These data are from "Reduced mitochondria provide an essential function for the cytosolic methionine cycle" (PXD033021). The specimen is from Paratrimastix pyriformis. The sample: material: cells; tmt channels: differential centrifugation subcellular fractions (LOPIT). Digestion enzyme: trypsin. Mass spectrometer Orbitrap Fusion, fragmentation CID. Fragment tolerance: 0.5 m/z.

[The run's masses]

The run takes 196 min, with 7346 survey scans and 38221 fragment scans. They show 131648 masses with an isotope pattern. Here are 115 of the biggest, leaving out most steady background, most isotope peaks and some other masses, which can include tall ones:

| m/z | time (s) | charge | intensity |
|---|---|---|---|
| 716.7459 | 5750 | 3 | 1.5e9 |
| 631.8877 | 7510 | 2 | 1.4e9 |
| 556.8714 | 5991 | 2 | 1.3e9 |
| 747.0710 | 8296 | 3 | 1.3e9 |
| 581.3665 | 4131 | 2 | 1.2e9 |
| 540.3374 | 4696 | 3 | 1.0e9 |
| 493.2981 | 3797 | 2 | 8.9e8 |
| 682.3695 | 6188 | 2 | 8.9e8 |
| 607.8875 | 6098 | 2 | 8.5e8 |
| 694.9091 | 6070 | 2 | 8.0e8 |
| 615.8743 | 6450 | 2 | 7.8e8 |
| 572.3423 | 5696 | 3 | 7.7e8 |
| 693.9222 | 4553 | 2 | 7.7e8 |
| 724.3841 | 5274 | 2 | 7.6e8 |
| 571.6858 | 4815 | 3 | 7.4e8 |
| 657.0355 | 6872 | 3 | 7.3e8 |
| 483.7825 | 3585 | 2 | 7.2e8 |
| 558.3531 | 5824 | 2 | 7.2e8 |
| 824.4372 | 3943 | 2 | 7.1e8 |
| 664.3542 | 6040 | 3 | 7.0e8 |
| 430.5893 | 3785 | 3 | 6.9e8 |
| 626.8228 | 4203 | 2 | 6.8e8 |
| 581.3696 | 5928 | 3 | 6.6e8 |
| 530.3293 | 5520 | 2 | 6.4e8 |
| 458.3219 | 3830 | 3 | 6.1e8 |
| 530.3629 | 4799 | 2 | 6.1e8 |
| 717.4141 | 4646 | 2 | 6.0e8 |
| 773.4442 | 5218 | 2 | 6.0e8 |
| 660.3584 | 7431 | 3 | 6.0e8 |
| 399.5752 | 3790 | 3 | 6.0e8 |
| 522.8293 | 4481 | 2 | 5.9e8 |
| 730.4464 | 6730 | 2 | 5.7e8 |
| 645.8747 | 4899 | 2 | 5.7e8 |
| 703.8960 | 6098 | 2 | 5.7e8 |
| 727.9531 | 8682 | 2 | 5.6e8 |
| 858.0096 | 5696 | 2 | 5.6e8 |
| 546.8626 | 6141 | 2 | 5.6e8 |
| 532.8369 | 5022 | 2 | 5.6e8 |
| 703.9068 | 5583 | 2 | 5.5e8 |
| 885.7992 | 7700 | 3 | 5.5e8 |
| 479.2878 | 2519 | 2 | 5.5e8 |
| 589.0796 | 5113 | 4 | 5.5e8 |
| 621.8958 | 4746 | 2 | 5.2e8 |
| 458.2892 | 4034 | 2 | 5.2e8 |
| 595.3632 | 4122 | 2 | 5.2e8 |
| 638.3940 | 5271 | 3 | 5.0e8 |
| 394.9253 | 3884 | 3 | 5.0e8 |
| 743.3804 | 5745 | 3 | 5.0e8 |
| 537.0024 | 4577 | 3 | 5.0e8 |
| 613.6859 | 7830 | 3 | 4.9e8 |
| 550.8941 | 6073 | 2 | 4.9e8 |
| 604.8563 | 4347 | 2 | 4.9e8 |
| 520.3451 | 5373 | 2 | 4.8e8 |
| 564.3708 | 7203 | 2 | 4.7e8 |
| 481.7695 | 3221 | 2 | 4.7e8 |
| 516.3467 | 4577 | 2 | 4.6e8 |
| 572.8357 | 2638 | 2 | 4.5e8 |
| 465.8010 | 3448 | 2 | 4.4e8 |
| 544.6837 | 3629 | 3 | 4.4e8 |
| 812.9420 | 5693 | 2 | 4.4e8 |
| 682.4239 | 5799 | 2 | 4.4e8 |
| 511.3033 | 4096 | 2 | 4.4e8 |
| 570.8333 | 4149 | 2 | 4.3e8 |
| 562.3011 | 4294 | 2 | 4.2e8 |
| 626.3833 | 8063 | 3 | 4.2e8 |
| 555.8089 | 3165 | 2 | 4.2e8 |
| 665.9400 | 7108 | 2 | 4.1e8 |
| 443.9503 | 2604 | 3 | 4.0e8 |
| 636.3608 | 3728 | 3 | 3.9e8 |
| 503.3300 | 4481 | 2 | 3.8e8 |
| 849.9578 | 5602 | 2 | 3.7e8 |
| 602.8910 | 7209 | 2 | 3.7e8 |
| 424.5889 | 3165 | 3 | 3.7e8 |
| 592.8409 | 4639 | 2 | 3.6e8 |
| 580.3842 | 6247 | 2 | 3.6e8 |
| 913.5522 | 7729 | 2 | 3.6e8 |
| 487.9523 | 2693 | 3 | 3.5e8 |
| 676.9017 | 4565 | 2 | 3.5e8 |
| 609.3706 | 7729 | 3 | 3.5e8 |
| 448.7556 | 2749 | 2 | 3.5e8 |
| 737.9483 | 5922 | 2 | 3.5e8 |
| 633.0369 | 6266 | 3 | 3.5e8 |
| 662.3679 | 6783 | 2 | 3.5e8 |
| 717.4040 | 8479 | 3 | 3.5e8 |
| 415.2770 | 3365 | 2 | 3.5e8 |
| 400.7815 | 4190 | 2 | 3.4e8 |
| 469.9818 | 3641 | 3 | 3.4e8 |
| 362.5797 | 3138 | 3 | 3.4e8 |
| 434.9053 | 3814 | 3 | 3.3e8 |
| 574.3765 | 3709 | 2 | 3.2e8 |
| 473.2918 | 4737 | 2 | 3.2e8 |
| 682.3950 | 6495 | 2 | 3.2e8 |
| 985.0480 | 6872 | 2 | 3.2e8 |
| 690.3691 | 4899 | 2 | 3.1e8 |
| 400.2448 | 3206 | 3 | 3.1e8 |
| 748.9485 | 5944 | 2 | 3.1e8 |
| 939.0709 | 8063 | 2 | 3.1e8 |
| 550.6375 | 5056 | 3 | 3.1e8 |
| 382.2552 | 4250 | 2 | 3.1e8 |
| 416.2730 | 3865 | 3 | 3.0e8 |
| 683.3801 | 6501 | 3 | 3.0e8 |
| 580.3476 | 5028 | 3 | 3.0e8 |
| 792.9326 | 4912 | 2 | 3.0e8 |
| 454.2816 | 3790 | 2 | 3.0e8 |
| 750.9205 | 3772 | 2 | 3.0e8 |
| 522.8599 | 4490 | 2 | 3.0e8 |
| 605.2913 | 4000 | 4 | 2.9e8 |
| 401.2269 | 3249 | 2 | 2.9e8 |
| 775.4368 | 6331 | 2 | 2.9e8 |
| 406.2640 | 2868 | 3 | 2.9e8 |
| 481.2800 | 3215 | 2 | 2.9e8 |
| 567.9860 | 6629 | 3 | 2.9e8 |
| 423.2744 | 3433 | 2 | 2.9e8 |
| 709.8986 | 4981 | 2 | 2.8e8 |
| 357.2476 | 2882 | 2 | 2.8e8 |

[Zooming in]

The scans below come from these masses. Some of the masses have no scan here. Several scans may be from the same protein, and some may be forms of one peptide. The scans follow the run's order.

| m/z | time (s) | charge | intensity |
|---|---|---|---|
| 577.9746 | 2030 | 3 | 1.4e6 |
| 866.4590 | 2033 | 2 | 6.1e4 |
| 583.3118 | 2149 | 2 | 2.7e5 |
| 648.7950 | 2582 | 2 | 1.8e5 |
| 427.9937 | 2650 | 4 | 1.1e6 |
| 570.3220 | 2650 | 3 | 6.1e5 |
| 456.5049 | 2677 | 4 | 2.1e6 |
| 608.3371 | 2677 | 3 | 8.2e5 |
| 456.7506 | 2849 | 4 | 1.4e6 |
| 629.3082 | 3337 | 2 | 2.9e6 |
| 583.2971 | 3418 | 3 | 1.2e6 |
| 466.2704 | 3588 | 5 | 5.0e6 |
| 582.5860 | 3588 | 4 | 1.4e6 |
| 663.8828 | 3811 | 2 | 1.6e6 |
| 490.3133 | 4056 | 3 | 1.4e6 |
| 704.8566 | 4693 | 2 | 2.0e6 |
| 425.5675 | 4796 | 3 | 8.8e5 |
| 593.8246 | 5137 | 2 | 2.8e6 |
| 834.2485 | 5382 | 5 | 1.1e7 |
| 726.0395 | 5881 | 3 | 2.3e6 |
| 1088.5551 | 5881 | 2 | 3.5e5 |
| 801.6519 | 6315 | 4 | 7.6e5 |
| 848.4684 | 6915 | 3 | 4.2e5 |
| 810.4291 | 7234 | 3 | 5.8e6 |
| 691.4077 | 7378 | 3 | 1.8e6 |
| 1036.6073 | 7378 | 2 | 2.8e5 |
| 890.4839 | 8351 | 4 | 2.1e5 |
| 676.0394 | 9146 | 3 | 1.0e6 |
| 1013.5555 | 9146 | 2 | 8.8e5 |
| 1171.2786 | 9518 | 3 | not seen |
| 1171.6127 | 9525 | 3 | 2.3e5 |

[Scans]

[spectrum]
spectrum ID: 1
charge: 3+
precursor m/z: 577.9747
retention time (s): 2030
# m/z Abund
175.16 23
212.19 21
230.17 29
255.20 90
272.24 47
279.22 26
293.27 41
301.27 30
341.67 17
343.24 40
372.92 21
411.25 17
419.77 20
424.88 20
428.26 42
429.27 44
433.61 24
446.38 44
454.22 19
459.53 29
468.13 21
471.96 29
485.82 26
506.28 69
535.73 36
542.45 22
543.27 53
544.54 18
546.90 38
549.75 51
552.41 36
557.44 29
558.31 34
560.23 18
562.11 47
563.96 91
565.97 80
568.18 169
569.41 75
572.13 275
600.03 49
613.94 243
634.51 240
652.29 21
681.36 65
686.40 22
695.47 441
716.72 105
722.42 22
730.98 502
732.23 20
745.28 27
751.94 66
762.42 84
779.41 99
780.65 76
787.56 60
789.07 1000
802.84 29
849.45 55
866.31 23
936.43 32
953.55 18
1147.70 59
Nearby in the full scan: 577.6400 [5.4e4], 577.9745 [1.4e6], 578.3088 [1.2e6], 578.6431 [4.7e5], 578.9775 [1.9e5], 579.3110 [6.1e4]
Candidate peptides: {"[TMT6plex]-AQRPNSSQGAYAPR": "99%"}
Protein: HECT E3 ubiquitin ligase (PAPYR_1323, A0ABQ8UTH5)
Ions assigned: 175.16 (y1) | 272.24 (y2) | 343.24 (y3) | 506.28 (y4) | 634.51 (y6) | 762.42 (y7) | 849.45 (y8) | 936.43 (y9) | 1147.70 (y11) | 652.29 (y12++) | 716.72 (y13++) | 301.27 (b1) | 429.27 (b2) | 293.27 (b3++) | 485.82 (b7++) | 549.75 (b8++) | 613.94 (b10++) | 695.47 (b11++) | 730.98 (b12++) | 779.41 (b13++) | 255.20 (y2-NH3) | 557.44 (a3) | 572.13 (p-H2O+++)

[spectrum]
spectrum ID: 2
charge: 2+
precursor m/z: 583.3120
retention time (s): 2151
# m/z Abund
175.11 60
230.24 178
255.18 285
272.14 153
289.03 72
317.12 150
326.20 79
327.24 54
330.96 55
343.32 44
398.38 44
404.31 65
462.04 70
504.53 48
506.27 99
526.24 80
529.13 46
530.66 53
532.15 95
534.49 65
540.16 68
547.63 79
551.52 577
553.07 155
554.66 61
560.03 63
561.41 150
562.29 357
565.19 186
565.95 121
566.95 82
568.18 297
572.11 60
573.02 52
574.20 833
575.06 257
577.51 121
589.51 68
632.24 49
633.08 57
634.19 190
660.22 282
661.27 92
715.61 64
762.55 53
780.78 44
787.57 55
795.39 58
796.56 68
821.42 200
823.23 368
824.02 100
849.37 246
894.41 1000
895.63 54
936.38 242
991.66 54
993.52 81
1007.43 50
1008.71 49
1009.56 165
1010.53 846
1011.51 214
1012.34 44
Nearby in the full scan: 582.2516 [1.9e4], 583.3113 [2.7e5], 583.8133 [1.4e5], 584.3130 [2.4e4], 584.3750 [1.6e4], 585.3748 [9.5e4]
Compared with scan 1, the neutral mass is about 566.29 Da lighter. The peaks in common include scan 1's y1, y2, y4, y6 and y8.
Candidate peptides: {"[TMT6plex]-SSQGAYAPR": "99%"}
Protein: HECT E3 ubiquitin ligase (PAPYR_1323, A0ABQ8UTH5)
Ions assigned: 175.11 (y1) | 272.14 (y2) | 506.27 (y4) | 634.19 (y6) | 849.37 (y8) | 317.12 (b1) | 404.31 (b2) | 532.15 (b3) | 660.22 (b5) | 823.23 (b6) | 894.41 (b7) | 255.18 (y2-NH3) | 326.20 (y3-NH3) | 795.39 (a6) | 574.20 (p-H2O++) | 661.27 (b5 13C)

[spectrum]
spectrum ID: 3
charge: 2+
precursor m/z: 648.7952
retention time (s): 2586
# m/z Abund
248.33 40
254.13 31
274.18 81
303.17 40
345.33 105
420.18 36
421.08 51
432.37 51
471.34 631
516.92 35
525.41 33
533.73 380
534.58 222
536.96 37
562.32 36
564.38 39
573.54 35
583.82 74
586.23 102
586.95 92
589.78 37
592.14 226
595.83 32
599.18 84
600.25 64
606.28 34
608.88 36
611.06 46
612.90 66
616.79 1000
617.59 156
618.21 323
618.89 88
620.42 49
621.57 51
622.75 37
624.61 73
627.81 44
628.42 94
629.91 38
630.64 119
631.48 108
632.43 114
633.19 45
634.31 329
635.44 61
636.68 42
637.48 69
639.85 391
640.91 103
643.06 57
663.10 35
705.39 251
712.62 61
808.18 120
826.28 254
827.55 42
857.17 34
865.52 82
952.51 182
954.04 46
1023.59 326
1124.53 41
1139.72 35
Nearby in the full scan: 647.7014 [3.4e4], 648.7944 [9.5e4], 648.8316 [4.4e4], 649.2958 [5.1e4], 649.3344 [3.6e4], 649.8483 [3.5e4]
Candidate peptides: {"IC[Carbamidomethyl]ASC[Carbamidomethyl]AYPQAR": "99%"}
Protein: Ribosomal protein L37 (PAPYR_5387, A0ABQ8UJ75)
Ions assigned: 471.34 (y4) | 634.31 (y5) | 705.39 (y6) | 865.52 (y7) | 952.51 (y8) | 1023.59 (y9) | 274.18 (b2) | 345.33 (b3) | 432.37 (b4) | 592.14 (b5) | 826.28 (b7) | 808.18 (b7-H2O) | 639.85 (p-H2O++) | 635.44 (y5 13C)

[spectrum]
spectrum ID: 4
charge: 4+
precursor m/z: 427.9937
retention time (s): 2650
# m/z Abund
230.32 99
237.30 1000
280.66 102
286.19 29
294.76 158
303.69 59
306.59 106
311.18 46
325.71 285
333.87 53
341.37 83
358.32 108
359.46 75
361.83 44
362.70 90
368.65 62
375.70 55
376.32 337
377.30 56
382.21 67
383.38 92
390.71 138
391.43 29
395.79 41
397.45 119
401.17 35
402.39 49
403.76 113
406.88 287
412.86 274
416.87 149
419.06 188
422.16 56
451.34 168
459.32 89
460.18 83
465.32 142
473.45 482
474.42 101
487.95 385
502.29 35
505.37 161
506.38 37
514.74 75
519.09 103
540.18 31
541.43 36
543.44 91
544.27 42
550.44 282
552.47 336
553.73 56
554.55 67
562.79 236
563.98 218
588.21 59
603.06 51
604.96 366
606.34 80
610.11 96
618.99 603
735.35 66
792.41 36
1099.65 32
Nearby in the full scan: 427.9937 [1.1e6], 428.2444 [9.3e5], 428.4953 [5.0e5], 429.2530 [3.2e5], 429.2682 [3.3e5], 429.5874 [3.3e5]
Candidate peptides: {"[TMT6plex]-QFTEGHVAHPK[TMT6plex]": "99%"}
Protein: Ribosomal protein L37 (PAPYR_5387, A0ABQ8UJ75)
Ions assigned: 376.32 (y1) | 473.45 (y2) | 237.30 (y2++) | 341.37 (y4++) | 390.71 (y5++) | 459.32 (y6++) | 306.59 (y6+++) | 487.95 (y7++) | 325.71 (y7+++) | 552.47 (y8++) | 603.06 (y9++) | 358.32 (b1) | 505.37 (b2) | 606.34 (b3) | 735.35 (b4) | 792.41 (b5) | 465.32 (b6++) | 514.74 (b7++) | 1099.65 (b8) | 550.44 (b8++) | 618.99 (b9++) | 543.44 (y8-H2O++) | 541.43 (b8-H2O++) | 377.30 (y1 13C) | 474.42 (y2 13C) | 506.38 (b2 13C)

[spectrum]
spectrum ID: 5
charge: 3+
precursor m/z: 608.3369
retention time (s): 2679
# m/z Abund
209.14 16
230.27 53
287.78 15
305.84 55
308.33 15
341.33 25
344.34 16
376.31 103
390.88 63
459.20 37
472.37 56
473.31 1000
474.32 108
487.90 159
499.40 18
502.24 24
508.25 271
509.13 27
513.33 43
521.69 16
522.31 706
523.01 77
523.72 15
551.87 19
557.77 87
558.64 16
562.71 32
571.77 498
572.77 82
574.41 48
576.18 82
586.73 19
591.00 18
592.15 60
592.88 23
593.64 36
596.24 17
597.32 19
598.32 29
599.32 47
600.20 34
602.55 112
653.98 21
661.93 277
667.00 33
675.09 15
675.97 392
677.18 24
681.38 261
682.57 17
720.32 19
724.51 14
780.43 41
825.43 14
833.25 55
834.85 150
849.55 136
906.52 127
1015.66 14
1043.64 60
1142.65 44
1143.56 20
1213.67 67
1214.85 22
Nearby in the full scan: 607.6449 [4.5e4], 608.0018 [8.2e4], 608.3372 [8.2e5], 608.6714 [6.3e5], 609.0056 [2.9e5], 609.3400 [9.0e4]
Relative to scan 4, the neutral mass is about 114.04 Da heavier. Shared peaks include that scan's y1, y2, y4++, y5++, y6++ and y7++. Moved by the same mass, divided by the ion's charge: that scan's b1 to 472.37 (b2 here), b4 to 849.55 (b5 here), b5 to 906.52 (b6 here), b6++ to 522.31 (b7++ here), b7++ to 571.77 (b8++ here).
Candidate peptides: {"[TMT6plex]-NQFTEGHVAHPK[TMT6plex]": "99%"}
Protein: Ribosomal protein L37 (PAPYR_5387, A0ABQ8UJ75)
Ions assigned: 376.31 (y1) | 473.31 (y2) | 305.84 (y3++) | 681.38 (y4) | 341.33 (y4++) | 780.43 (y5) | 390.88 (y5++) | 459.20 (y6++) | 487.90 (y7++) | 472.37 (b2) | 849.55 (b5) | 906.52 (b6) | 1043.64 (b7) | 522.31 (b7++) | 1142.65 (b8) | 571.77 (b8++) | 1213.67 (b9) | 675.97 (b10++) | 513.33 (b7-H2O++) | 598.32 (b9-H2O++) | 667.00 (b10-H2O++) | 474.32 (y2 13C) | 682.57 (y4 13C) | 1143.56 (b8 13C) | 1214.85 (b9 13C)

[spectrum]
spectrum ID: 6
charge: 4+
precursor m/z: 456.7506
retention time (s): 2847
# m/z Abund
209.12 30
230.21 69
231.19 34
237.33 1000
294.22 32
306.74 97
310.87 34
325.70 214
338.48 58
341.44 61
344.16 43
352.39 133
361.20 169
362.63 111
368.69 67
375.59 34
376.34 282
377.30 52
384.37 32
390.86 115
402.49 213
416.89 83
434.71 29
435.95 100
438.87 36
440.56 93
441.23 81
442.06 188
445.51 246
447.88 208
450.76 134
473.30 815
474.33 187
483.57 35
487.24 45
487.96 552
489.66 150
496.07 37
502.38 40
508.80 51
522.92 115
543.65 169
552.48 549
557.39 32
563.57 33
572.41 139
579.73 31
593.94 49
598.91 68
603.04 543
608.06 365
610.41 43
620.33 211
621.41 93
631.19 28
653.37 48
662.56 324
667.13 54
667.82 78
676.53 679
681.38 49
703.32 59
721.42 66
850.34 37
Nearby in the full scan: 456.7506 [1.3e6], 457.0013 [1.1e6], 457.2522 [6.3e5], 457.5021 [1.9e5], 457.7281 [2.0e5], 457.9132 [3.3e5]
Against scan 5, the neutral mass is about 0.98 Da heavier. The peaks in common include that scan's y1, y4, y5++ and y7++.
Candidate peptides: {"[TMT6plex]-NQ[Deamidated]FTEGHVAHPK[TMT6plex]": "70%", "[TMT6plex]-N[Deamidated]QFTEGHVAHPK[TMT6plex]": "25%"}
The fragments leave the site open.
Protein: Ribosomal protein L37 (PAPYR_5387, A0ABQ8UJ75)
Ions assigned under the best match: 376.34 (y1) | 610.41 (y3) | 681.38 (y4) | 390.86 (y5++) | 306.74 (y6+++) | 487.96 (y7++) | 325.70 (y7+++) | 552.48 (y8++) | 603.04 (y9++) | 402.49 (y9+++) | 344.16 (b1) | 620.33 (b3) | 721.42 (b4) | 850.34 (b5) | 522.92 (b7++) | 572.41 (b8++) | 608.06 (b9++) | 237.33 (y2++ or b2++) | 473.30 (y2 or b2) | 676.53 (y10++ or b10++) | 377.30 (y1 13C) | 621.41 (b3 13C)

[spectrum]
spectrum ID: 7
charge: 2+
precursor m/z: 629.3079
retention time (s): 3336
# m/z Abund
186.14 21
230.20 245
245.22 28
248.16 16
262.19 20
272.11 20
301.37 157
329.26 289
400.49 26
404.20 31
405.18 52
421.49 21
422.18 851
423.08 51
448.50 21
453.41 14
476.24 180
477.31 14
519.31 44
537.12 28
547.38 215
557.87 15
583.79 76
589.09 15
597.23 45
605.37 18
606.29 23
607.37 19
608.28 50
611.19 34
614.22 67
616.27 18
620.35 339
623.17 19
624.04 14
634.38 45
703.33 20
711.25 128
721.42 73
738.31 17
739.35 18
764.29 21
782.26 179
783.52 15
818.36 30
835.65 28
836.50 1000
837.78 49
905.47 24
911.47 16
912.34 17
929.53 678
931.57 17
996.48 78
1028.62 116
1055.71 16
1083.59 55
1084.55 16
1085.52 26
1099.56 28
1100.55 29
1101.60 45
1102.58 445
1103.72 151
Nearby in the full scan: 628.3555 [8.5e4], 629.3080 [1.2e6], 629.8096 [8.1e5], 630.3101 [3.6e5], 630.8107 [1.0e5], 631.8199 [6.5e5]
Candidate peptides: {"[TMT6plex]-VFASSDC[Carbamidomethyl]SR": "99%"}
Protein: HECT E3 ubiquitin ligase (PAPYR_1323, A0ABQ8UTH5)
Ions assigned: 262.19 (y2) | 422.18 (y3) | 537.12 (y4) | 711.25 (y6) | 782.26 (y7) | 929.53 (y8) | 329.26 (b1) | 476.24 (b2) | 547.38 (b3) | 634.38 (b4) | 721.42 (b5) | 836.50 (b6) | 996.48 (b7) | 1083.59 (b8) | 245.22 (y2-NH3) | 404.20 (y3-H2O) | 405.18 (y3-NH3) | 606.29 (y5-H2O) | 764.29 (y7-H2O) | 818.36 (b6-H2O) | 301.37 (a1) | 620.35 (p-H2O++) | 423.08 (y3 13C) | 477.31 (b2 13C) | 1084.55 (b8 13C)

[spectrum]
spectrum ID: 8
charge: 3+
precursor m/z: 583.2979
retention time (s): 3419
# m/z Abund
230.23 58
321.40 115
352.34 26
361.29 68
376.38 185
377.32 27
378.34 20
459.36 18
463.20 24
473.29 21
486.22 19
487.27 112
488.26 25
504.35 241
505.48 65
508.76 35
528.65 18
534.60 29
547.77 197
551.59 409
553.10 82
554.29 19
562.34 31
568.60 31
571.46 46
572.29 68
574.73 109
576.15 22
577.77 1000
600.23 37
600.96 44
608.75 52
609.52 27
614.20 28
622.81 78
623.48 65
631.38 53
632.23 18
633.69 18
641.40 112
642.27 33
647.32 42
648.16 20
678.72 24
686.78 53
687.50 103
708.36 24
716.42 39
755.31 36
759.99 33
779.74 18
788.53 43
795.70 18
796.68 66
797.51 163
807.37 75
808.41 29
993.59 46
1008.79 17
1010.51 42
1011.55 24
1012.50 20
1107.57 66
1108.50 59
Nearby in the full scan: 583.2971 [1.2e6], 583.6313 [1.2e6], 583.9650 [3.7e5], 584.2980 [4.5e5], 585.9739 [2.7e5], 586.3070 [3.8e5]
Candidate peptides: {"[TMT6plex]-SGIC[Carbamidomethyl]C[Carbamidomethyl]WNHQK[TMT6plex]": "99%"}
Protein: HECT E3 ubiquitin ligase (PAPYR_1323, A0ABQ8UTH5)
Ions assigned: 376.38 (y1) | 504.35 (y2) | 641.40 (y3) | 321.40 (y3++) | 551.59 (y6++) | 631.38 (y7++) | 716.42 (y9++) | 487.27 (b3) | 647.32 (b4) | 807.37 (b5) | 993.59 (b6) | 1107.57 (b7) | 686.78 (b9++) | 459.36 (a3) | 377.32 (y1 13C) | 505.48 (y2 13C) | 642.27 (y3 13C) | 648.16 (b4 13C) | 808.41 (b5 13C)

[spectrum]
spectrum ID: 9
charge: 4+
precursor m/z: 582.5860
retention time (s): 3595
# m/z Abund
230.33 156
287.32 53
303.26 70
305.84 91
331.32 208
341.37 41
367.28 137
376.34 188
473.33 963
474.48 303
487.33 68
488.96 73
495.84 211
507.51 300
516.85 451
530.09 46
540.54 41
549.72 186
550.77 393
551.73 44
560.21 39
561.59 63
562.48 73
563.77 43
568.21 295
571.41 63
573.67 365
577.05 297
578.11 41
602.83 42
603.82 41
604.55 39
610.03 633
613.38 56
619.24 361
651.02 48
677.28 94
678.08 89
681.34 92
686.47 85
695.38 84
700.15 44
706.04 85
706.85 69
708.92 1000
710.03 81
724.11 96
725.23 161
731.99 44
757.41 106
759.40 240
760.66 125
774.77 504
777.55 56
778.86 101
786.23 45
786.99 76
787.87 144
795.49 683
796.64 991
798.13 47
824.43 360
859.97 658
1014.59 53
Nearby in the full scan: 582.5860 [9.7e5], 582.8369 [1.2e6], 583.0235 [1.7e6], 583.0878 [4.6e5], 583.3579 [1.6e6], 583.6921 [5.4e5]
Against scan 5, the neutral mass is about 504.33 Da heavier. The peaks in common include that scan's y1, y2, y3++, y4 and y4++. Moved by the same mass, divided by the ion's charge: scan 5's b7++ to 774.77 (b9++ here), b8++ to 824.43 (b10++ here).
Candidate peptides: {"[TMT6plex]-FK[TMT6plex]NQFTEGHVAHPK[TMT6plex]": "99%"}
Protein: Ribosomal protein L37 (PAPYR_5387, A0ABQ8UJ75)
Ions assigned: 376.34 (y1) | 473.33 (y2) | 305.84 (y3++) | 681.34 (y4) | 341.37 (y4++) | 602.83 (y9++) | 488.96 (b4++) | 562.48 (b5++) | 677.28 (b7++) | 706.04 (b8++) | 774.77 (b9++) | 516.85 (b9+++) | 824.43 (b10++) | 549.72 (b10+++) | 859.97 (b11++) | 573.67 (b11+++) | 619.24 (b12+++) | 474.48 (y2 13C)

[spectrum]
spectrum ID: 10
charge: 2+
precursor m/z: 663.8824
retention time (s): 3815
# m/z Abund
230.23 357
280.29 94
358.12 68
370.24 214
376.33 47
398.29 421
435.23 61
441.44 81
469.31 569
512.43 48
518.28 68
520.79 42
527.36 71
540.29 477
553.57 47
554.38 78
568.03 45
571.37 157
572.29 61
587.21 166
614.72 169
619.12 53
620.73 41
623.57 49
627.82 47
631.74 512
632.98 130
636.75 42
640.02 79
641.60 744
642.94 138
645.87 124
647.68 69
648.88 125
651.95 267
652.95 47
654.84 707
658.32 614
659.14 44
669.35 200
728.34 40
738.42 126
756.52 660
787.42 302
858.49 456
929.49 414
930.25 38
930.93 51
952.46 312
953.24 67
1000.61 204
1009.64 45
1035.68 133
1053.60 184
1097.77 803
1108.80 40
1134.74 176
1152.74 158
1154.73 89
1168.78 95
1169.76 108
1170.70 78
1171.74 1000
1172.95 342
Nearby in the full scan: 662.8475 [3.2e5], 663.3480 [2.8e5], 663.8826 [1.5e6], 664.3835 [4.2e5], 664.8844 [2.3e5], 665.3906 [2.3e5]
Candidate peptides: {"[TMT6plex]-PAAAESPVTVR": "99%"}
Protein: HECT E3 ubiquitin ligase (PAPYR_1323, A0ABQ8UTH5)
Ions assigned: 571.37 (y5) | 658.32 (y6) | 787.42 (y7) | 858.49 (y8) | 929.49 (y9) | 1000.61 (y10) | 398.29 (b2) | 469.31 (b3) | 540.29 (b4) | 669.35 (b5) | 756.52 (b6) | 952.46 (b8) | 1053.60 (b9) | 1152.74 (b10) | 358.12 (y3-NH3) | 554.38 (y5-NH3) | 738.42 (b6-H2O) | 1035.68 (b9-H2O) | 1134.74 (b10-H2O) | 370.24 (a2) | 441.44 (a3) | 512.43 (a4) | 728.34 (a6) | 654.84 (p-H2O++) | 572.29 (y5 13C) | 659.14 (y6 13C)

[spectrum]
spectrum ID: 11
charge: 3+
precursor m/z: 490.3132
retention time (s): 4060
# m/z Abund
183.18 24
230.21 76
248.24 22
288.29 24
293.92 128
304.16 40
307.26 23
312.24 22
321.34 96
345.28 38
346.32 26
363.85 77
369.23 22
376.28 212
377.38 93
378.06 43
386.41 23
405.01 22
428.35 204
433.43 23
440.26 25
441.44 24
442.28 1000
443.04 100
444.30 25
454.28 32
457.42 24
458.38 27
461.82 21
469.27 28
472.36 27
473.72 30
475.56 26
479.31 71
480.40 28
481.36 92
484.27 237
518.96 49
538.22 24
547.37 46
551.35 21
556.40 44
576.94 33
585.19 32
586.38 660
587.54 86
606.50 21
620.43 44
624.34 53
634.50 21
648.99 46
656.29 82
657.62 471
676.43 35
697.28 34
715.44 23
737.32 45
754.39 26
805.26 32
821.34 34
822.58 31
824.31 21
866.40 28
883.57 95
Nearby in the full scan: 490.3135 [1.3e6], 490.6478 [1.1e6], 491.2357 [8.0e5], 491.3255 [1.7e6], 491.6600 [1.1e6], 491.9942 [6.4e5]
Candidate peptides: {"[TMT6plex]-RAPSIEPLK[TMT6plex]": "99%"}
Protein: HECT E3 ubiquitin ligase (PAPYR_1323, A0ABQ8UTH5)
Ions assigned: 376.28 (y1) | 586.38 (y3) | 293.92 (y3++) | 715.44 (y4) | 458.38 (y6++) | 386.41 (b1) | 457.42 (b2) | 321.34 (b4++) | 754.39 (b5) | 883.57 (b6) | 442.28 (b6++) | 484.27 (p-H2O+++) | 587.54 (y3 13C)

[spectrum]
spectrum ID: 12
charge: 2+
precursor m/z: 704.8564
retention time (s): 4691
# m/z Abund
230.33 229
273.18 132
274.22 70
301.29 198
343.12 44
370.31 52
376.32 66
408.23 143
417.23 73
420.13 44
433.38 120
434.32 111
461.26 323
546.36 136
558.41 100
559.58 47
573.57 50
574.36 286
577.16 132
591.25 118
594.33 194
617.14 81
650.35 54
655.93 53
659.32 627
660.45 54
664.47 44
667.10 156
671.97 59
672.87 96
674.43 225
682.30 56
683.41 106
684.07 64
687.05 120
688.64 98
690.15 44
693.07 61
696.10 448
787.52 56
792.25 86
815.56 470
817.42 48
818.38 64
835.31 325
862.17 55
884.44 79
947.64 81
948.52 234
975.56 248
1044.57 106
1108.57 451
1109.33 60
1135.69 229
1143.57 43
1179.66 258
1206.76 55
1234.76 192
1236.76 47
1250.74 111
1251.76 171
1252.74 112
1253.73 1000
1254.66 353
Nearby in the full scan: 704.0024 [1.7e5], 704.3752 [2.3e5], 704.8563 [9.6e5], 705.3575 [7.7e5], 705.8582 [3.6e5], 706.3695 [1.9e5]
Candidate peptides: {"[TMT6plex]-AC[Carbamidomethyl]LQLC[Carbamidomethyl]C[Carbamidomethyl]VR": "99%"}
Protein: HECT E3 ubiquitin ligase (PAPYR_1323, A0ABQ8UTH5)
Ions assigned: 274.22 (y2) | 434.32 (y3) | 594.33 (y4) | 835.31 (y6) | 948.52 (y7) | 1108.57 (y8) | 301.29 (b1) | 461.26 (b2) | 574.36 (b3) | 815.56 (b5) | 975.56 (b6) | 1135.69 (b7) | 1234.76 (b8) | 417.23 (y3-NH3) | 817.42 (y6-H2O) | 818.38 (y6-NH3) | 273.18 (a1) | 433.38 (a2) | 546.36 (a3) | 674.43 (a4) | 787.52 (a5) | 1206.76 (a8) | 696.10 (p-H2O++)

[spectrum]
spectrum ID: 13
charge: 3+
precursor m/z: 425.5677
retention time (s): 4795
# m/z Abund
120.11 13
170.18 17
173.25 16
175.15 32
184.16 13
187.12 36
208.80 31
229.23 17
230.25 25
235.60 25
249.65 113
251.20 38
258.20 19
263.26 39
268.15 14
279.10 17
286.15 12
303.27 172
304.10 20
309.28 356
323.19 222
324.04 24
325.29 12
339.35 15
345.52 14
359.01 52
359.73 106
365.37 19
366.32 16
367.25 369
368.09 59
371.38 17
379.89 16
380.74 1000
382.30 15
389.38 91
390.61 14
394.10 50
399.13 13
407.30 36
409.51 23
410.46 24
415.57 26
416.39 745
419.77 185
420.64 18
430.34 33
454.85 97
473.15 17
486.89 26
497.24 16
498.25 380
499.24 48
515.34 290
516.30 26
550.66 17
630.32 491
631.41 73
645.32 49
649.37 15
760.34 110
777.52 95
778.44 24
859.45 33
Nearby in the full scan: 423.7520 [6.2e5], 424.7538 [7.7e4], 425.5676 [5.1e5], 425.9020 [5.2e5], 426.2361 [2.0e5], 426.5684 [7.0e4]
Candidate peptides: {"[TMT6plex]-HMFDVLQR": "99%"}
Protein: HECT E3 ubiquitin ligase (PAPYR_1323, A0ABQ8UTH5)
Ions assigned: 175.15 (y1) | 303.27 (y2) | 416.39 (y3) | 208.80 (y3++) | 515.34 (y4) | 630.32 (y5) | 777.52 (y6) | 389.38 (y6++) | 454.85 (y7++) | 367.25 (b1) | 498.25 (b2) | 645.32 (b3) | 323.19 (b3++) | 760.34 (b4) | 380.74 (b4++) | 859.45 (b5) | 430.34 (b5++) | 486.89 (b6++) | 249.65 (b2++ or y4-NH3++) | 419.77 (p-H2O+++) | 368.09 (b1 13C) | 499.24 (b2 13C) | 516.30 (y4 13C) | 631.41 (y5 13C) | 778.44 (y6 13C)

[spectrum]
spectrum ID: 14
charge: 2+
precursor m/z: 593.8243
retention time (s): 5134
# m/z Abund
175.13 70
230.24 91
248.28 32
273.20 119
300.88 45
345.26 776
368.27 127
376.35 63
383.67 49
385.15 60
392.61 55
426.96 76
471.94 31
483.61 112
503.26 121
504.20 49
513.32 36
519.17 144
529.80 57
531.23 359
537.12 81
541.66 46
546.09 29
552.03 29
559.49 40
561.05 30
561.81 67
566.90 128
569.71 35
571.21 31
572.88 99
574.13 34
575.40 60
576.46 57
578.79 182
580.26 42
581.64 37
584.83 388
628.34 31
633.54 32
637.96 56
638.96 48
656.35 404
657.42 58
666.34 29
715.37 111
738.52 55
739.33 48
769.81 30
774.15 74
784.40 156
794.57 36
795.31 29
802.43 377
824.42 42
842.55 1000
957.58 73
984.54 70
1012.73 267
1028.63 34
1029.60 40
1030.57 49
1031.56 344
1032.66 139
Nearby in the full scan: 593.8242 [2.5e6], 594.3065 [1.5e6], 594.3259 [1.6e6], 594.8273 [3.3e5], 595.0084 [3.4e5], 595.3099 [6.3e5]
Candidate peptides: {"[TMT6plex]-DWPSSPLR": "99%"}
Protein: HECT E3 ubiquitin ligase (PAPYR_1323, A0ABQ8UTH5)
Ions assigned: 175.13 (y1) | 385.15 (y3) | 559.49 (y5) | 656.35 (y6) | 842.55 (y7) | 345.26 (b1) | 531.23 (b2) | 628.34 (b3) | 715.37 (b4) | 802.43 (b5) | 1012.73 (b7) | 368.27 (y3-NH3) | 824.42 (y7-H2O) | 513.32 (b2-H2O) | 784.40 (b5-H2O) | 503.26 (a2) | 984.54 (a7) | 584.83 (p-H2O++) | 657.42 (y6 13C)

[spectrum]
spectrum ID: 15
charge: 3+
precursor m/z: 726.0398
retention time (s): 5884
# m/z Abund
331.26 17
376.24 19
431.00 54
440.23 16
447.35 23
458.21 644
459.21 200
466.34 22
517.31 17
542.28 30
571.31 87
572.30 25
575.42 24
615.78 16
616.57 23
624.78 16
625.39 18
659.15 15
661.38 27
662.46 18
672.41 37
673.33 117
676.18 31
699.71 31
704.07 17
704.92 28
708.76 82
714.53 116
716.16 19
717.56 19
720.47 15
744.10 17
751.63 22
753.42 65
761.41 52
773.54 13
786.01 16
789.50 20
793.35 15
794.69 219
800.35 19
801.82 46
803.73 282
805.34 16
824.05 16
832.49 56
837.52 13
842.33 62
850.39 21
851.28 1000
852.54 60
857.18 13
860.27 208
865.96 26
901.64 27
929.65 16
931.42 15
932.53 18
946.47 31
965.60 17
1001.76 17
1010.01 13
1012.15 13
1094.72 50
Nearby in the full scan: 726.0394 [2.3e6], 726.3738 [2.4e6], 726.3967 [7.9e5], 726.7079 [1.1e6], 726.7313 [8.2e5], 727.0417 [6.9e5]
Candidate peptides: {"[TMT6plex]-TC[Carbamidomethyl]AVQAATDTQQTLPWR": "99%"}
Protein: HECT E3 ubiquitin ligase (PAPYR_1323, A0ABQ8UTH5)
Ions assigned: 458.21 (y3) | 571.31 (y4) | 672.41 (y5) | 661.38 (b4) | 789.50 (b5) | 803.73 (b13++) | 842.33 (b6-H2O) | 794.69 (b13-H2O++) | 851.28 (b14-H2O++) | 761.41 (a5) | 860.27 (b14++ or b6) | 459.21 (y3 13C) | 572.30 (y4 13C)

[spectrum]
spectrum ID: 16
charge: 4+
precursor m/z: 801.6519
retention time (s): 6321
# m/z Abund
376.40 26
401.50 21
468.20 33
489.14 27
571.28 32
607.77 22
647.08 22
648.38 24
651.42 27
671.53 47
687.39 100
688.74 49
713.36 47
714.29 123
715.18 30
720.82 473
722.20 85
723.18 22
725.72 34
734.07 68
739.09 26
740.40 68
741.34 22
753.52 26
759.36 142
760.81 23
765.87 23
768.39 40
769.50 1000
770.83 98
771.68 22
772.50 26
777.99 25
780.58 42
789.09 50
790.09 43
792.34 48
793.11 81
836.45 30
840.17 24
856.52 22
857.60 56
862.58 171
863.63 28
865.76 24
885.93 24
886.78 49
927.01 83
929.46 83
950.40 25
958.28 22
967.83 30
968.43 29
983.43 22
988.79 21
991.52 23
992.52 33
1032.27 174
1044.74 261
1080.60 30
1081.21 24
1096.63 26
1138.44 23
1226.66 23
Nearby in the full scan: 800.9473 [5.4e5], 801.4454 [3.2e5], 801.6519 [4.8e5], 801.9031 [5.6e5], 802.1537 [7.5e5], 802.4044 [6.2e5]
Candidate peptides: {"[TMT6plex]-QEEALEDPPIEEGAPYESHPHFALLR": "90%"}
Protein: HECT E3 ubiquitin ligase (PAPYR_1323, A0ABQ8UTH5)
Ions assigned: 769.50 (y13++) | 927.01 (y16++) | 1032.27 (y18++) | 1080.60 (y19++) | 720.82 (y19+++) | 759.36 (y20+++) | 687.39 (b4) | 929.46 (b6) | 1044.74 (b7) | 862.58 (y15++ or b21+++)

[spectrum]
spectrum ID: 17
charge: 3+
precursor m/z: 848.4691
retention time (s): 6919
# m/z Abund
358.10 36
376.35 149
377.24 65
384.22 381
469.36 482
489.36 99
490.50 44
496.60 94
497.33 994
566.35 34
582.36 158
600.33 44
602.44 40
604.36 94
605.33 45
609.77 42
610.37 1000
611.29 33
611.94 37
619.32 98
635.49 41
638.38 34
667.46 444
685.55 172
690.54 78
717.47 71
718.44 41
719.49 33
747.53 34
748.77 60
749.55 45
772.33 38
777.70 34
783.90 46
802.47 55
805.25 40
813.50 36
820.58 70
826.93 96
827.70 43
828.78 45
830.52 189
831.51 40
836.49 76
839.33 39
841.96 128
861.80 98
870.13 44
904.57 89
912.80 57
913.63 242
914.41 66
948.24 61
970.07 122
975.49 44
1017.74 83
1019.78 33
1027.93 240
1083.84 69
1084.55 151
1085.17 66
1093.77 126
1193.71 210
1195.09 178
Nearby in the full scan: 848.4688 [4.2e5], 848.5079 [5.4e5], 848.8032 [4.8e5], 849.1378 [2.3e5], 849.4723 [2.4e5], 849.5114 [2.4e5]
Candidate peptides: {"[TMT6plex]-QMC[Carbamidomethyl]GVVIPRPEADQMLLK[TMT6plex]": "99%"}
Protein: HECT E3 ubiquitin ligase (PAPYR_1323, A0ABQ8UTH5)
Ions assigned: 376.35 (y1) | 602.44 (y3) | 820.58 (y12++) | 870.13 (y13++) | 948.24 (y15++) | 1093.77 (y17++) | 904.57 (b6) | 1017.74 (b7) | 841.96 (b13++) | 1084.55 (b17++) | 489.36 (y2 or b2) | 861.80 (y5 or y13-NH3++) | 1027.93 (b16++ or y16++)

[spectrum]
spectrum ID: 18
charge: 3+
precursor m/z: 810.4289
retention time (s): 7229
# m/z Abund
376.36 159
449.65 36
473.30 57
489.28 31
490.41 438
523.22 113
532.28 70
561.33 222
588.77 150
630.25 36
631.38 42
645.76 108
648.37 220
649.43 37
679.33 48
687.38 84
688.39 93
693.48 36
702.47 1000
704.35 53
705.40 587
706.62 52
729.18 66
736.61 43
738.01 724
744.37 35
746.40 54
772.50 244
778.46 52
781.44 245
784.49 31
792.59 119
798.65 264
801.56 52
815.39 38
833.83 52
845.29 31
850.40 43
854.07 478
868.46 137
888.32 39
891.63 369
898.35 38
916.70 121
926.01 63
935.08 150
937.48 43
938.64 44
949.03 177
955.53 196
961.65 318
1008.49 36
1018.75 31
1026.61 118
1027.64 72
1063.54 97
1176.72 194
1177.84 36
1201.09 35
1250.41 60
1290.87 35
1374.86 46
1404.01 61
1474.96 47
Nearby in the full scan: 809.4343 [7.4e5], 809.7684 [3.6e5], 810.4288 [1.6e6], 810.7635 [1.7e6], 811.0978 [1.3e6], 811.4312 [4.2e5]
Candidate peptides: {"[TMT6plex]-QAEADATFINLASYGSANK[TMT6plex]": "99%"}
Protein: SPFH domain/band 7 family protein (PAPYR_5091, A0ABQ8UII3)
Ions assigned: 376.36 (y1) | 490.41 (y2) | 561.33 (y3) | 648.37 (y4) | 705.40 (y5) | 868.46 (y6) | 955.53 (y7) | 1026.61 (y8) | 744.37 (b5) | 815.39 (b6) | 1063.54 (b8) | 1176.72 (b9) | 588.77 (b9++) | 645.76 (b10++) | 702.47 (b11++) | 738.01 (b12++) | 781.44 (b13++) | 891.63 (b15++) | 935.08 (b16++) | 473.30 (y2-NH3) | 631.38 (y4-NH3) | 687.38 (y5-H2O) | 688.39 (y5-NH3) | 850.40 (y6-H2O) | 937.48 (y7-H2O) | 1008.49 (y8-H2O) | 693.48 (b11-H2O++) | 772.50 (b13-H2O++) | 854.07 (b14-H2O++) | 926.01 (b16-H2O++) | 961.65 (b17-H2O++) | 649.43 (y4 13C) | 1177.84 (b9 13C)

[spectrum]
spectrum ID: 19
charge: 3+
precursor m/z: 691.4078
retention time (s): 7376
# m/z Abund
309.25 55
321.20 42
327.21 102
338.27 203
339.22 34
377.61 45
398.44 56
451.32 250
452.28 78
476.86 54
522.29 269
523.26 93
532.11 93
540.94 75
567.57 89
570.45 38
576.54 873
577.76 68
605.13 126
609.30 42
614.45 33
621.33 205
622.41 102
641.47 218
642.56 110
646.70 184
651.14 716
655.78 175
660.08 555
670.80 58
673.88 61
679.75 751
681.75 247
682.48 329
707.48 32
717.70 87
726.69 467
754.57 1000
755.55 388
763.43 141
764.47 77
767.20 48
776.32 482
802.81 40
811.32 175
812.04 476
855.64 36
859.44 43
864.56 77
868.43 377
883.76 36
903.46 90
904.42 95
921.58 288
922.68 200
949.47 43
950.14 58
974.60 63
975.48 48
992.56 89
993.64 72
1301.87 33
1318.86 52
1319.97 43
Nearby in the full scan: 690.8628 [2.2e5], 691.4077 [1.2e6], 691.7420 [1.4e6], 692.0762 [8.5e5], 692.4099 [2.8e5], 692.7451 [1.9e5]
Candidate peptides: {"[TMT6plex]-IVQALPTQAGTAAVALYR": "99%"}
Protein: HECT E3 ubiquitin ligase (PAPYR_1323, A0ABQ8UTH5)
Ions assigned: 338.27 (y2) | 451.32 (y3) | 522.29 (y4) | 621.33 (y5) | 763.43 (y7) | 864.56 (y8) | 921.58 (y9) | 992.56 (y10) | 1318.86 (y13) | 660.08 (y13++) | 570.45 (b3) | 641.47 (b4) | 754.57 (b5) | 576.54 (b9++) | 605.13 (b10++) | 655.78 (b11++) | 726.69 (b13++) | 776.32 (b14++) | 868.43 (b16++) | 974.60 (y10-H2O) | 651.14 (y13-H2O++) | 707.48 (y14-H2O++) | 567.57 (b9-H2O++) | 646.70 (b11-H2O++) | 717.70 (b13-H2O++) | 523.26 (y4 13C) | 622.41 (y5 13C) | 642.56 (b4 13C) | 755.55 (b5 13C) | 764.47 (y7 13C) | 922.68 (y9 13C) | 975.48 (y10-H2O 13C) | 993.64 (y10 13C) | 1319.97 (y13 13C)

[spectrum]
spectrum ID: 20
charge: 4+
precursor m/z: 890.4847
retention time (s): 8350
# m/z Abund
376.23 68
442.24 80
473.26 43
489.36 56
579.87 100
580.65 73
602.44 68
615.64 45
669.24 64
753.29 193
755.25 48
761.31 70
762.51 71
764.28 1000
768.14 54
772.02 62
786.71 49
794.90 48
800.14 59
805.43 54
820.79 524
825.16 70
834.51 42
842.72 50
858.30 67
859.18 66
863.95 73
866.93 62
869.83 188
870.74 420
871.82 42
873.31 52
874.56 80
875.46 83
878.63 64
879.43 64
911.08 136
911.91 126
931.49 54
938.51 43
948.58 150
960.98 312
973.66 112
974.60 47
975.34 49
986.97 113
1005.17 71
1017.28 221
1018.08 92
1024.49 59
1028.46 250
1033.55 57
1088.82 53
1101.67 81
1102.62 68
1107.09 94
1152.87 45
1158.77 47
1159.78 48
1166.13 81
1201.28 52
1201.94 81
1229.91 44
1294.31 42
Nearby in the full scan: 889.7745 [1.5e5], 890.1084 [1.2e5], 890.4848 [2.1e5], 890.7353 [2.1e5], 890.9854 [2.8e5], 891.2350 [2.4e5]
Relative to scan 17, this peptide measures about 1015.52 Da heavier. Shared peaks include scan 17's y1, y3 and y12++.
Candidate peptides: {"[TMT6plex]-LTTSEIVNAAQM[Oxidation]C[Carbamidomethyl]GVVIPRPEADQMLLK[TMT6plex]": "99%"}
Protein: HECT E3 ubiquitin ligase (PAPYR_1323, A0ABQ8UTH5)
Ions assigned: 376.23 (y1) | 489.36 (y2) | 602.44 (y3) | 764.28 (y11++) | 820.79 (y12++) | 1028.46 (y16++) | 1101.67 (y17++) | 1201.28 (y19++) | 761.31 (b5) | 874.56 (b6) | 973.66 (b7) | 960.98 (b16++) | 1017.28 (b17++) | 579.87 (b9++ or y8-H2O++) | 974.60 (b7 13C)

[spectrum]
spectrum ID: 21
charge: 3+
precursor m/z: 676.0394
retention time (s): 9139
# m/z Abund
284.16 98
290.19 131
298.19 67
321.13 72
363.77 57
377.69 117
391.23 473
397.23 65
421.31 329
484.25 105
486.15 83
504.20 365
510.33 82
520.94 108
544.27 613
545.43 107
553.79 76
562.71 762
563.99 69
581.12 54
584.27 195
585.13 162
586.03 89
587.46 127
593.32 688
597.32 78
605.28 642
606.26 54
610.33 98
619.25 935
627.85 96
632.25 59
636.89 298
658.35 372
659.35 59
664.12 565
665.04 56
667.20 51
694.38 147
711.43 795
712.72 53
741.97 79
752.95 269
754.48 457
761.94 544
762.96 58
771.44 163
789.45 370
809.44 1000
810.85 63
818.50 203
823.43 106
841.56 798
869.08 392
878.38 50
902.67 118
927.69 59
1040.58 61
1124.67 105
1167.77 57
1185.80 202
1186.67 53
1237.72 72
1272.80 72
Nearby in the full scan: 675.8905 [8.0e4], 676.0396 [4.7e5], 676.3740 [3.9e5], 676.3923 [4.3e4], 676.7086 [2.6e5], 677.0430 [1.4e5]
Candidate peptides: {"[TMT6plex]-DAQPLSPDALIATLTDR": "99%"}
Protein: HECT E3 ubiquitin ligase (PAPYR_1323, A0ABQ8UTH5)
Ions assigned: 290.19 (y2) | 391.23 (y3) | 504.20 (y4) | 605.28 (y5) | 789.45 (y7) | 902.67 (y8) | 1185.80 (y11) | 593.32 (y11++) | 1272.80 (y12) | 636.89 (y12++) | 741.97 (y14++) | 544.27 (b3) | 754.48 (b5) | 377.69 (b5++) | 1124.67 (b9) | 562.71 (b9++) | 1237.72 (b10) | 619.25 (b10++) | 711.43 (b12++) | 761.94 (b13++) | 818.50 (b14++) | 869.08 (b15++) | 486.15 (y4-H2O) | 587.46 (y5-H2O) | 771.44 (y7-H2O) | 627.85 (y12-H2O++) | 823.43 (b6-H2O) | 553.79 (b9-H2O++) | 610.33 (b10-H2O++) | 752.95 (b13-H2O++) | 809.44 (b14-H2O++) | 841.56 (b6 or y16++) | 545.43 (b3 13C) | 606.26 (y5 13C) | 1186.67 (y11 13C)

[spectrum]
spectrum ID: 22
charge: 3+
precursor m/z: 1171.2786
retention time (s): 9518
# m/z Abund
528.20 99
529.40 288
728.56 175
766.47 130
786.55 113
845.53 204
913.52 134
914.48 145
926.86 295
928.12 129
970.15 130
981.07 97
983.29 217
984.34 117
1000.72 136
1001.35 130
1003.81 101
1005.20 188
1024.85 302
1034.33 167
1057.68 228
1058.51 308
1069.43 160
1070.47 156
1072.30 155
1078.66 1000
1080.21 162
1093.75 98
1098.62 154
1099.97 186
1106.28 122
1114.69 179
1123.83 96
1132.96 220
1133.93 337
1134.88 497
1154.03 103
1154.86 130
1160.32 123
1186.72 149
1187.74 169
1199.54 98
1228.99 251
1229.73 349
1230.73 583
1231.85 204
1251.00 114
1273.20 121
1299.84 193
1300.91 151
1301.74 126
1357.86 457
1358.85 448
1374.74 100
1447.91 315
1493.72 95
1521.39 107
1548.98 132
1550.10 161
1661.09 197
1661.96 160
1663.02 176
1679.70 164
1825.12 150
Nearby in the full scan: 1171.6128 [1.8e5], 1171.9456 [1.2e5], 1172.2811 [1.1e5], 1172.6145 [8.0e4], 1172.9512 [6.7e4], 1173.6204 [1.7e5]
Candidate peptides: {"[TMT6plex]-LADAWQSLDQPPHYLTFLEGSGAALQQAVR": "99%"}
Protein: HECT E3 ubiquitin ligase (PAPYR_1323, A0ABQ8UTH5)
Ions assigned: 913.52 (y9) | 1000.72 (y10) | 1057.68 (y11) | 1186.72 (y12) | 1299.84 (y13) | 981.07 (y18++) | 1550.10 (y28++) | 529.40 (b3) | 786.55 (b5) | 914.48 (b6) | 1114.69 (b8) | 1229.73 (b9) | 1357.86 (b10) | 983.29 (b15++) | 1024.85 (b16-H2O++) | 1154.86 (b18-H2O++) | 1300.91 (y13 13C) | 1358.85 (b10 13C)

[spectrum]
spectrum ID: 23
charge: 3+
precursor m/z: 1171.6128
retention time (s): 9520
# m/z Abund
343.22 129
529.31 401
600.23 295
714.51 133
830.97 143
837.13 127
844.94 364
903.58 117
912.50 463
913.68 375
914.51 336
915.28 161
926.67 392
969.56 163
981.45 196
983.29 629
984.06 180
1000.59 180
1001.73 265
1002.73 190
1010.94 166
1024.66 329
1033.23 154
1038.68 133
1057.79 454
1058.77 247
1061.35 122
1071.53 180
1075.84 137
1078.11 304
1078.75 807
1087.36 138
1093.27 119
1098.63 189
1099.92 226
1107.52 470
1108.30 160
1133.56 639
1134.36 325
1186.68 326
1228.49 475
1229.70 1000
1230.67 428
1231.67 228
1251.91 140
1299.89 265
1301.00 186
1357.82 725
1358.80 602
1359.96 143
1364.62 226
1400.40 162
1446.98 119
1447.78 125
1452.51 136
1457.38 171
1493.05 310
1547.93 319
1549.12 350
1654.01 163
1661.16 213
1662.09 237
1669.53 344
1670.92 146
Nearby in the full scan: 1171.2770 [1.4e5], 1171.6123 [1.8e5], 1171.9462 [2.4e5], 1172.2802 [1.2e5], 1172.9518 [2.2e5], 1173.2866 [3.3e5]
Candidate peptides: {"[TMT6plex]-LADAWQSLDQPPHYLTFLEGSGAALQQAVR via the M+1 peak": "99%"}
Protein: HECT E3 ubiquitin ligase (PAPYR_1323, A0ABQ8UTH5)
Ions assigned: 714.51 (y6) | 1000.59 (y10) | 1057.79 (y11) | 1186.68 (y12) | 1446.98 (y14) | 1547.93 (y15) | 830.97 (y16++) | 912.50 (y17++) | 981.45 (y18++) | 1078.11 (y20++) | 343.22 (b1) | 529.31 (b3) | 600.23 (b4) | 1001.73 (b7) | 1229.70 (b9) | 1357.82 (b10) | 844.94 (b13++) | 926.67 (b14++) | 983.29 (b15++) | 1107.52 (b17++) | 1228.49 (b19++) | 1364.62 (b23++) | 1669.53 (b29++) | 1670.92 (b13-H2O) | 1024.66 (b16-H2O++) | 903.58 (y17-H2O++ or y25-H2O+++) | 1299.89 (y13 or y24++) | 1002.73 (b7 13C) | 1058.77 (y11 13C) | 1230.67 (b9 13C) | 1358.80 (b10 13C)

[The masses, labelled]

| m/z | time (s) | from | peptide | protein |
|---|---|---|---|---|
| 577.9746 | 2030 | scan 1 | [TMT6plex]-AQRPNSSQGAYAPR | HECT E3 ubiquitin ligase (A0ABQ8UTH5) |
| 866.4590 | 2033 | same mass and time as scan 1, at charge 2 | [TMT6plex]-AQRPNSSQGAYAPR | HECT E3 ubiquitin ligase (A0ABQ8UTH5) |
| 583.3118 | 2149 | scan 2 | [TMT6plex]-SSQGAYAPR | HECT E3 ubiquitin ligase (A0ABQ8UTH5) |
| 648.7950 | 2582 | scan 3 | IC[Carbamidomethyl]ASC[Carbamidomethyl]AYPQAR | Ribosomal protein L37 (A0ABQ8UJ75) |
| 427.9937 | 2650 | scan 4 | [TMT6plex]-QFTEGHVAHPK[TMT6plex] | Ribosomal protein L37 (A0ABQ8UJ75) |
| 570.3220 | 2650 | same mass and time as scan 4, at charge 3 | [TMT6plex]-QFTEGHVAHPK[TMT6plex] | Ribosomal protein L37 (A0ABQ8UJ75) |
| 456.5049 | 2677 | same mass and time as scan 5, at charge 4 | [TMT6plex]-NQFTEGHVAHPK[TMT6plex] | Ribosomal protein L37 (A0ABQ8UJ75) |
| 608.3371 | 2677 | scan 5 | [TMT6plex]-NQFTEGHVAHPK[TMT6plex] | Ribosomal protein L37 (A0ABQ8UJ75) |
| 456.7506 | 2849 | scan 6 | [TMT6plex]-NQ[Deamidated]FTEGHVAHPK[TMT6plex] (site uncertain) | Ribosomal protein L37 (A0ABQ8UJ75) |
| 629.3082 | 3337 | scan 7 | [TMT6plex]-VFASSDC[Carbamidomethyl]SR | HECT E3 ubiquitin ligase (A0ABQ8UTH5) |
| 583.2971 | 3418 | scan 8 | [TMT6plex]-SGIC[Carbamidomethyl]C[Carbamidomethyl]WNHQK[TMT6plex] | HECT E3 ubiquitin ligase (A0ABQ8UTH5) |
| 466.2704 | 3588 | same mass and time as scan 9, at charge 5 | [TMT6plex]-FK[TMT6plex]NQFTEGHVAHPK[TMT6plex] | Ribosomal protein L37 (A0ABQ8UJ75) |
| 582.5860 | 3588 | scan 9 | [TMT6plex]-FK[TMT6plex]NQFTEGHVAHPK[TMT6plex] | Ribosomal protein L37 (A0ABQ8UJ75) |
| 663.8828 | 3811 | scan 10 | [TMT6plex]-PAAAESPVTVR | HECT E3 ubiquitin ligase (A0ABQ8UTH5) |
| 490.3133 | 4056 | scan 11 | [TMT6plex]-RAPSIEPLK[TMT6plex] | HECT E3 ubiquitin ligase (A0ABQ8UTH5) |
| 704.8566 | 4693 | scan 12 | [TMT6plex]-AC[Carbamidomethyl]LQLC[Carbamidomethyl]C[Carbamidomethyl]VR | HECT E3 ubiquitin ligase (A0ABQ8UTH5) |
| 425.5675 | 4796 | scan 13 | [TMT6plex]-HMFDVLQR | HECT E3 ubiquitin ligase (A0ABQ8UTH5) |
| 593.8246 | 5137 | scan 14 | [TMT6plex]-DWPSSPLR | HECT E3 ubiquitin ligase (A0ABQ8UTH5) |
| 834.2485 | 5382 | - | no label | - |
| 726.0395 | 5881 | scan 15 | [TMT6plex]-TC[Carbamidomethyl]AVQAATDTQQTLPWR | HECT E3 ubiquitin ligase (A0ABQ8UTH5) |
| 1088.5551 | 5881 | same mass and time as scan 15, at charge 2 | [TMT6plex]-TC[Carbamidomethyl]AVQAATDTQQTLPWR | HECT E3 ubiquitin ligase (A0ABQ8UTH5) |
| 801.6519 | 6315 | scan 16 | [TMT6plex]-QEEALEDPPIEEGAPYESHPHFALLR | HECT E3 ubiquitin ligase (A0ABQ8UTH5) |
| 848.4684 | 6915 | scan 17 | [TMT6plex]-QMC[Carbamidomethyl]GVVIPRPEADQMLLK[TMT6plex] | HECT E3 ubiquitin ligase (A0ABQ8UTH5) |
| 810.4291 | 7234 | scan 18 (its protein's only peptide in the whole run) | [TMT6plex]-QAEADATFINLASYGSANK[TMT6plex] | SPFH domain/band 7 family protein (A0ABQ8UII3) (rests on one peptide) |
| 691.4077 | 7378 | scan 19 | [TMT6plex]-IVQALPTQAGTAAVALYR | HECT E3 ubiquitin ligase (A0ABQ8UTH5) |
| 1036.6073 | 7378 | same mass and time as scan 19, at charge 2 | [TMT6plex]-IVQALPTQAGTAAVALYR | HECT E3 ubiquitin ligase (A0ABQ8UTH5) |
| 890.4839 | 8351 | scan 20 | [TMT6plex]-LTTSEIVNAAQM[Oxidation]C[Carbamidomethyl]GVVIPRPEADQMLLK[TMT6plex] | HECT E3 ubiquitin ligase (A0ABQ8UTH5) |
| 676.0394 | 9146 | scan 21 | [TMT6plex]-DAQPLSPDALIATLTDR | HECT E3 ubiquitin ligase (A0ABQ8UTH5) |
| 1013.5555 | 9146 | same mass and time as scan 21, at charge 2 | [TMT6plex]-DAQPLSPDALIATLTDR | HECT E3 ubiquitin ligase (A0ABQ8UTH5) |
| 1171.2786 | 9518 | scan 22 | [TMT6plex]-LADAWQSLDQPPHYLTFLEGSGAALQQAVR | HECT E3 ubiquitin ligase (A0ABQ8UTH5) |
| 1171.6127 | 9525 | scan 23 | [TMT6plex]-LADAWQSLDQPPHYLTFLEGSGAALQQAVR via the M+1 peak | HECT E3 ubiquitin ligase (A0ABQ8UTH5) |

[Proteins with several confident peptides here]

- Scans 1, 2, 7, 8, 10, 11, 12, 13, 14, 15, 16, 17, 19, 20, 21, 22 and 23: 16 peptides of HECT E3 ubiquitin ligase (PAPYR_1323, A0ABQ8UTH5). These scans cover residues 922-947, 1187-1194, 1532-1548, 1747-1776, 1848-1865, 1912-1919, 2508-2517, 2554-2564, 2797-2805, 3350-3358, 3600-3608, 4067-4080, 4152-4168 and 4949-4976 of its 5162 residues.
- Scans 3, 4, 5, 6 and 9: 4 peptides of Ribosomal protein L37 (PAPYR_5387, A0ABQ8UJ75). These scans cover residues 33-43 and 74-87 of its 96 residues.